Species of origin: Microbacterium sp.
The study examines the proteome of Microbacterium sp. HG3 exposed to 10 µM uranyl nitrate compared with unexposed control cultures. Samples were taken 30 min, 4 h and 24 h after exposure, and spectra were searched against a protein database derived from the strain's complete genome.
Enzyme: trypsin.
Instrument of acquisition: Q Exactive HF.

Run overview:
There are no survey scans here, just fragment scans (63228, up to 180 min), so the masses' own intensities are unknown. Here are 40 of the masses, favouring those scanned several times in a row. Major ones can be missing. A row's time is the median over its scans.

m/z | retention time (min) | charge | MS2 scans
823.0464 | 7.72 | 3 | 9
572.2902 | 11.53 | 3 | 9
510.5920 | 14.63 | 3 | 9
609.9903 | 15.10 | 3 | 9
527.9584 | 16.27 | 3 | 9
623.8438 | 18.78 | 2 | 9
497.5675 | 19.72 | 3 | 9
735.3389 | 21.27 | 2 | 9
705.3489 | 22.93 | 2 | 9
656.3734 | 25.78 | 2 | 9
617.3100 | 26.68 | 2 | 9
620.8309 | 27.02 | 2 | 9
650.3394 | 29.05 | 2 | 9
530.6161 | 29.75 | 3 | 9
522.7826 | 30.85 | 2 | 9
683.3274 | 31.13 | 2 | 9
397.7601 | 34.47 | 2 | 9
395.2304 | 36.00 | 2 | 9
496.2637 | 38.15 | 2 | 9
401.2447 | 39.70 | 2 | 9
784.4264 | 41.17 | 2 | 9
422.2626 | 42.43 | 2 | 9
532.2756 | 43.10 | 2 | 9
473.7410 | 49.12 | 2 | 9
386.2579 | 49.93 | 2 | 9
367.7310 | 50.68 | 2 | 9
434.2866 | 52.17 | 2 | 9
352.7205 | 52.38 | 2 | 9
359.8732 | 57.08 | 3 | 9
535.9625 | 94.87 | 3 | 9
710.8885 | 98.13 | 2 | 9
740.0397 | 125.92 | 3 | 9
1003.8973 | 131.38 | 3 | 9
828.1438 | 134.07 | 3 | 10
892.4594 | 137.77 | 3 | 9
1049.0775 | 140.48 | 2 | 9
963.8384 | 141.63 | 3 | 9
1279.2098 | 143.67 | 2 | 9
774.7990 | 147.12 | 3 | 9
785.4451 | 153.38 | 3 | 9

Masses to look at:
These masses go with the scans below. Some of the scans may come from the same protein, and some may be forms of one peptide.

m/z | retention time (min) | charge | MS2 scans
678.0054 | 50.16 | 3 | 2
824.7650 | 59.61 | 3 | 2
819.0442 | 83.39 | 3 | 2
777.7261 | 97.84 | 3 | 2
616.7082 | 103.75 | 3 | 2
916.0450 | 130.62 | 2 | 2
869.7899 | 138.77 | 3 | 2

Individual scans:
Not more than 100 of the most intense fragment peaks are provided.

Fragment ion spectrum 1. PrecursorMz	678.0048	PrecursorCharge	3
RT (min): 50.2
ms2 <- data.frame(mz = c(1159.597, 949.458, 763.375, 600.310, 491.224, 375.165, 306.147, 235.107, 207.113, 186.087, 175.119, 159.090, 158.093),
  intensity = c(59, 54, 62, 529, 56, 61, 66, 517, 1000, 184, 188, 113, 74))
Shortlist:
#1 AYANAPERPIWYPGSPSR (90%)
Peak annotations:
207.113,a2
600.310,y6
235.107,b2
175.119,y1
186.087,internal-AN
159.090,immonium W
158.093,y1-NH3
306.147,b3
763.375,y7
1159.597,y10
491.224,b5
949.458,y8

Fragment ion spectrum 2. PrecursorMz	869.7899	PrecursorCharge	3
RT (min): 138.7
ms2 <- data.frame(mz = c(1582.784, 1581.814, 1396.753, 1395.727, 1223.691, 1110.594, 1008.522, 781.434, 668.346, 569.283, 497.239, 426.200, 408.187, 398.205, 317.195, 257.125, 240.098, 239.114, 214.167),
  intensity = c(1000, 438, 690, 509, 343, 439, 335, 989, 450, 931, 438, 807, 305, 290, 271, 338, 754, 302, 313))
Shortlist:
#1 QQSVAAGLSALWGDIETVLVHDAAR (90%)
Peak annotations:
781.434,y7
569.283,y5
426.200,b4-NH3
240.098,b2-NH3
1395.727,y13
668.346,y6
1110.594,y10
1581.814,y14
497.239,b5-NH3
1223.691,y11
257.125,b2
239.114,b2-H2O
317.195,y3

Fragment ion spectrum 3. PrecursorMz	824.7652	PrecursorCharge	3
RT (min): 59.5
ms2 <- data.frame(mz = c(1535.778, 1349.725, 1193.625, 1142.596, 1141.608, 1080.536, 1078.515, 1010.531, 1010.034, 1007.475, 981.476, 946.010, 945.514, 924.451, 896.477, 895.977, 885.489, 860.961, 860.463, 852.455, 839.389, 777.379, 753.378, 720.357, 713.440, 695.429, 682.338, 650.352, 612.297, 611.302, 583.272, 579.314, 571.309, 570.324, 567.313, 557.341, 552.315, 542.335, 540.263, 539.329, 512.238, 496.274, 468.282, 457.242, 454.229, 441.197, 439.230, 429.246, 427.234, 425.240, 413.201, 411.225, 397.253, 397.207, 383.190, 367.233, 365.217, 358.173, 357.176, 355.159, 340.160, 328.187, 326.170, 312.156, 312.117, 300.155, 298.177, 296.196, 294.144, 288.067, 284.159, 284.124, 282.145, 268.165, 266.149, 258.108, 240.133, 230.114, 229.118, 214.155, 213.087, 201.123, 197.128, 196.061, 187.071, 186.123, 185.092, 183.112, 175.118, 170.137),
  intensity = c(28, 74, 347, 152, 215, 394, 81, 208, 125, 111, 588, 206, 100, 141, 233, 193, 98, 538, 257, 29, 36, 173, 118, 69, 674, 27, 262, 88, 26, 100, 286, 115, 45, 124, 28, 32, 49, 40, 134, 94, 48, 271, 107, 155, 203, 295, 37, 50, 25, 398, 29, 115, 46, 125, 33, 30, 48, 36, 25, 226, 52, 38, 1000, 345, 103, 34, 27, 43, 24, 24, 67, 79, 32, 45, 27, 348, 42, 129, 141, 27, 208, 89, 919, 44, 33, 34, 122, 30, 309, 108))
Shortlist:
#1 AADPVEVAPAPVVDAANGDAPLTRR (90%)
Peak annotations:
326.170,internal-PVE
713.440,y6
425.240,internal-PVEV
258.108,b3
312.156,internal-DPV
175.118,y1
441.197,internal-DPVE
583.272,b6
496.274,internal-PVEVA
682.338,b7
860.463,y17++
896.477,y18++ 13C
355.159,b4
1141.608,y11
1010.531,y20++ 13C
946.010,y19++ 13C
454.229,b5
895.977,y18++
230.114,a3
1010.034,y20++
397.207,internal-EVAP
753.378,b8
411.225,internal-PVVD
579.314,internal-PAPVVD
945.514,y19++
885.489,y8
284.124,internal-ADP
365.217,internal-PAPV
268.165,internal-VAP
571.309,y11++
296.196,internal-PVV
240.133,internal-APA
328.187,internal-VEV
300.155,internal-EVA
383.190,internal-ADPV
282.145,internal-EVA-H2O
367.233,internal-APVV
266.149,internal-PAP
695.429,y6-H2O
357.176,internal-VDAA
Probable second peptide in the scan: TGAAGVLVGFGGGAASTTR, 2+, precursor 825.43. Ions: b5 358.173, b6 457.242, b7 570.324, y8 720.357, y9 777.379, y10 924.451, y11 981.476, y12 1080.536, y13 1193.625

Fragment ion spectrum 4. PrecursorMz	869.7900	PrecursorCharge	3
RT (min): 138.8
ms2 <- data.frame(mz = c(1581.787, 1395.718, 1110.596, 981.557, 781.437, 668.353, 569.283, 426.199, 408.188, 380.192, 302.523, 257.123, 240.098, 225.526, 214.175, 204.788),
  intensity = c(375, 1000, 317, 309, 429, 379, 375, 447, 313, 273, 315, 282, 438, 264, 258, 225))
The same precursor as scan 2 and at about the same time. Recurring here: scan 2's b2, y5, y6, y7, y10, y13 and y14.
Shortlist:
#1 QQSVAAGLSALWGDIETVLVHDAAR (90%)
Peak annotations:
1395.718,y13
426.199,b4-NH3
240.098,b2-NH3
781.437,y7
668.353,y6
569.283,y5
1581.787,y14
1110.596,y10
981.557,y9
257.123,b2

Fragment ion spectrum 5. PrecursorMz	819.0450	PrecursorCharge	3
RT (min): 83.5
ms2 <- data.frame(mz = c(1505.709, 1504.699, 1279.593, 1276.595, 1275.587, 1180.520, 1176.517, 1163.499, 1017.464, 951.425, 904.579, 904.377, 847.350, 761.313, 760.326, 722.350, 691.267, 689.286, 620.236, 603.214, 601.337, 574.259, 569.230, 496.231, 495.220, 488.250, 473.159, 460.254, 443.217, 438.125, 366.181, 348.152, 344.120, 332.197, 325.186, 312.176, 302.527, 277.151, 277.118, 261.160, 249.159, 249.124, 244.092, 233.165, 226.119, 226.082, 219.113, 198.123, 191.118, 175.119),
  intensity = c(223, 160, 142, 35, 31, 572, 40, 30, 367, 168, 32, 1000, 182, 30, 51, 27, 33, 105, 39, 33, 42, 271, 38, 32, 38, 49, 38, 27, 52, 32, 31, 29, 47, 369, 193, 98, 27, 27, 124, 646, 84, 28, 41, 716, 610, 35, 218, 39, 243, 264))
Shortlist:
#1 IFAFENGGDPQVYIGSADMMHR (99%)
Peak annotations:
904.377,y8
233.165,a2
261.160,b2
226.119,internal-PQ
1180.520,y10
332.197,b3
1017.464,y9
574.259,y4
175.119,y1
191.118,internal-FA-CO
1505.709,y13 13C
219.113,internal-FA
325.186,internal-PQV
847.350,y7
951.425,b9
1504.699,y13
1279.593,y11
277.118,internal-FE
689.286,y5
312.176,y2
443.217,y3
760.326,y6
488.250,internal-PQVY
344.120,internal-NGGD
601.337,internal-PQVYI
244.092,internal-EN
1176.517,b11
198.123,internal-PQ-CO
495.220,internal-FAFE
1276.595,b12 13C
226.082,internal-EN-H2O
1275.587,b12
366.181,internal-FAF
1163.499,y10-NH3
249.124,internal-FE-CO
722.350,b6

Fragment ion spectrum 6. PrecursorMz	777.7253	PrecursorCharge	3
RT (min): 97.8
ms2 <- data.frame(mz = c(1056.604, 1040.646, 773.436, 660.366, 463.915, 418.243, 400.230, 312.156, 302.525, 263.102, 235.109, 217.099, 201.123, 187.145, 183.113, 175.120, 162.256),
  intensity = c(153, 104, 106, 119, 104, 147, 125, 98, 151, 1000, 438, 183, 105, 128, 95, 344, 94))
Shortlist:
#1 FDLSESEDPRVPWLLEGVSR (90%)
From: Methylated-DNA--[protein]-cysteine S-methyltransferase (NMQ05_13420, A0ACD4B3U2, Microbacterium maritypicum)
Peak annotations:
263.102,b2
235.109,a2
175.120,y1
1056.604,y9
418.243,y4
400.230,y4-H2O
660.366,y6
201.123,internal-LS
183.113,internal-LS-H2O

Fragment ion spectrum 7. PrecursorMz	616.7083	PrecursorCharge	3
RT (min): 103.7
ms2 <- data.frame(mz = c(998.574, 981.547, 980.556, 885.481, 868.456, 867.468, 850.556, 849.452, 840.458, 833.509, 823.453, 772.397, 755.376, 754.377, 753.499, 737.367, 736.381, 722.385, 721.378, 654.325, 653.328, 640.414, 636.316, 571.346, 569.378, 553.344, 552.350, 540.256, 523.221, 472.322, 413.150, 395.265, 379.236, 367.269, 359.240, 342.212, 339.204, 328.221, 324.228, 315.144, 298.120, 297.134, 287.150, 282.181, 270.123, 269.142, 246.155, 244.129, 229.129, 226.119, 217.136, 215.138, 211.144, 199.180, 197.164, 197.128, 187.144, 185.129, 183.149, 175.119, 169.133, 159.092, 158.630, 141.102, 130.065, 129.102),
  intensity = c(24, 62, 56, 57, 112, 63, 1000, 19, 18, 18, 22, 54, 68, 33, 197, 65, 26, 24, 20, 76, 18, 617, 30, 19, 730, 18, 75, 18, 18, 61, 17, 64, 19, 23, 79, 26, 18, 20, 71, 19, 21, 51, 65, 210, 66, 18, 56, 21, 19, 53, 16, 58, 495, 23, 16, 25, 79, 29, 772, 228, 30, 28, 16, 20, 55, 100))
Shortlist:
#1 QWDKLTILPIAPLLAR (99%)
Peak annotations:
850.556,y8
183.149,internal-LP-CO
569.378,y5
640.414,y6
211.144,internal-LP
175.119,y1
282.181,internal-PIA
753.499,y7
868.456,b7-NH3
187.144,internal-LT-CO
359.240,y3
654.325,b5-NH3
552.350,y5-NH3
324.228,internal-ILP
755.376,b6-NH3
287.150,a2
395.265,internal-LPIA
867.468,b7-H2O
981.547,b8-NH3
472.322,y4
215.138,internal-LT
885.481,b7
246.155,y2
980.556,b8-H2O
772.397,b6
297.134,b2-H2O
185.129,internal-IA
159.092,immonium W
342.212,y3-NH3
197.128,internal-LT-H2O
998.574,b8
298.120,b2-NH3
244.129,internal-DK
328.221,internal-LTI
379.236,internal-PIAP
229.129,y2-NH3
315.144,b2
540.256,b4-H2O
413.150,b3-NH3

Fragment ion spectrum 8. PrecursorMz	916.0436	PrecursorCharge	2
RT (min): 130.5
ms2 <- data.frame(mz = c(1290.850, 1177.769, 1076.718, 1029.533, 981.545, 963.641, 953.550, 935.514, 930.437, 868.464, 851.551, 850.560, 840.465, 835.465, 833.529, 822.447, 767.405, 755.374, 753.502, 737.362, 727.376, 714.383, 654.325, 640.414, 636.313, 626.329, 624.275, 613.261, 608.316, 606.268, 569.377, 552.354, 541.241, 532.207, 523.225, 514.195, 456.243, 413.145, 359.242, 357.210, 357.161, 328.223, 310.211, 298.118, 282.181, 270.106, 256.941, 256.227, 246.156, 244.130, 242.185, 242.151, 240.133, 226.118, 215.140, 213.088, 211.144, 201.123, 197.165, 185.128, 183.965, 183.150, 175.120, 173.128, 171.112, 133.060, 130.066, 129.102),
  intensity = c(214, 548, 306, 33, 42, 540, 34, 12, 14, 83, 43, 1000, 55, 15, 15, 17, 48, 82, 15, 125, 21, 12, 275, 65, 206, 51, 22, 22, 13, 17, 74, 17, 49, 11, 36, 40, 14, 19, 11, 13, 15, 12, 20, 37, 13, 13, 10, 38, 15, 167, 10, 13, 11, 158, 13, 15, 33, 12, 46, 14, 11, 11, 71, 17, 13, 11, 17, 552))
Relative to scan 7, this peptide measures about 17.03 Da lighter. The peaks in common include that scan's y1, y2, y3, y5, y6, y7 and y8. Moved by the same mass: that scan's b2 to 298.118, b6 to 755.374, b7 to 868.464, b8 to 981.545.
Shortlist:
#1 [Gln->pyro-Glu]-QWDKLTILPIAPLLAR (99%)
Peak annotations:
850.560,y8
1177.769,y11
963.641,y9
1076.718,y10
654.325,b5
1290.850,y12
636.313,b5-H2O
244.130,internal-DK
737.362,b6-H2O
868.464,b7
755.374,b6
569.377,y5
175.120,y1
640.414,y6
840.465,a7
626.329,a5
541.241,b4
981.545,b8
298.118,b2
523.225,b4-H2O
953.550,a8
211.144,internal-LP
727.376,a6
310.211,internal-LTI-H2O
413.145,b3
552.354,y5-NH3
833.529,y8-NH3
753.502,y7
246.156,y2
185.128,internal-IA
282.181,internal-PIA
215.140,internal-LT
328.223,internal-LTI
183.150,internal-LP-CO
359.242,y3
242.185,internal-KL

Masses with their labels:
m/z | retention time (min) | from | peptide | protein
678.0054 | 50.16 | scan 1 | AYANAPERPIWYPGSPSR | -
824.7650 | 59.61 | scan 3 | AADPVEVAPAPVVDAANGDAPLTRR | -
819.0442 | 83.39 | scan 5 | IFAFENGGDPQVYIGSADMMHR | -
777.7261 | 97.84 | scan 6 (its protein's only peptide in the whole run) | FDLSESEDPRVPWLLEGVSR | Methylated-DNA--[protein]-cysteine S-methyltransferase (A0ACD4B3U2) (rests on one peptide)
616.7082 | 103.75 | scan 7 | QWDKLTILPIAPLLAR | -
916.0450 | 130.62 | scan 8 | [Gln->pyro-Glu]-QWDKLTILPIAPLLAR | -
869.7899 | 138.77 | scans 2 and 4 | QQSVAAGLSALWGDIETVLVHDAAR | -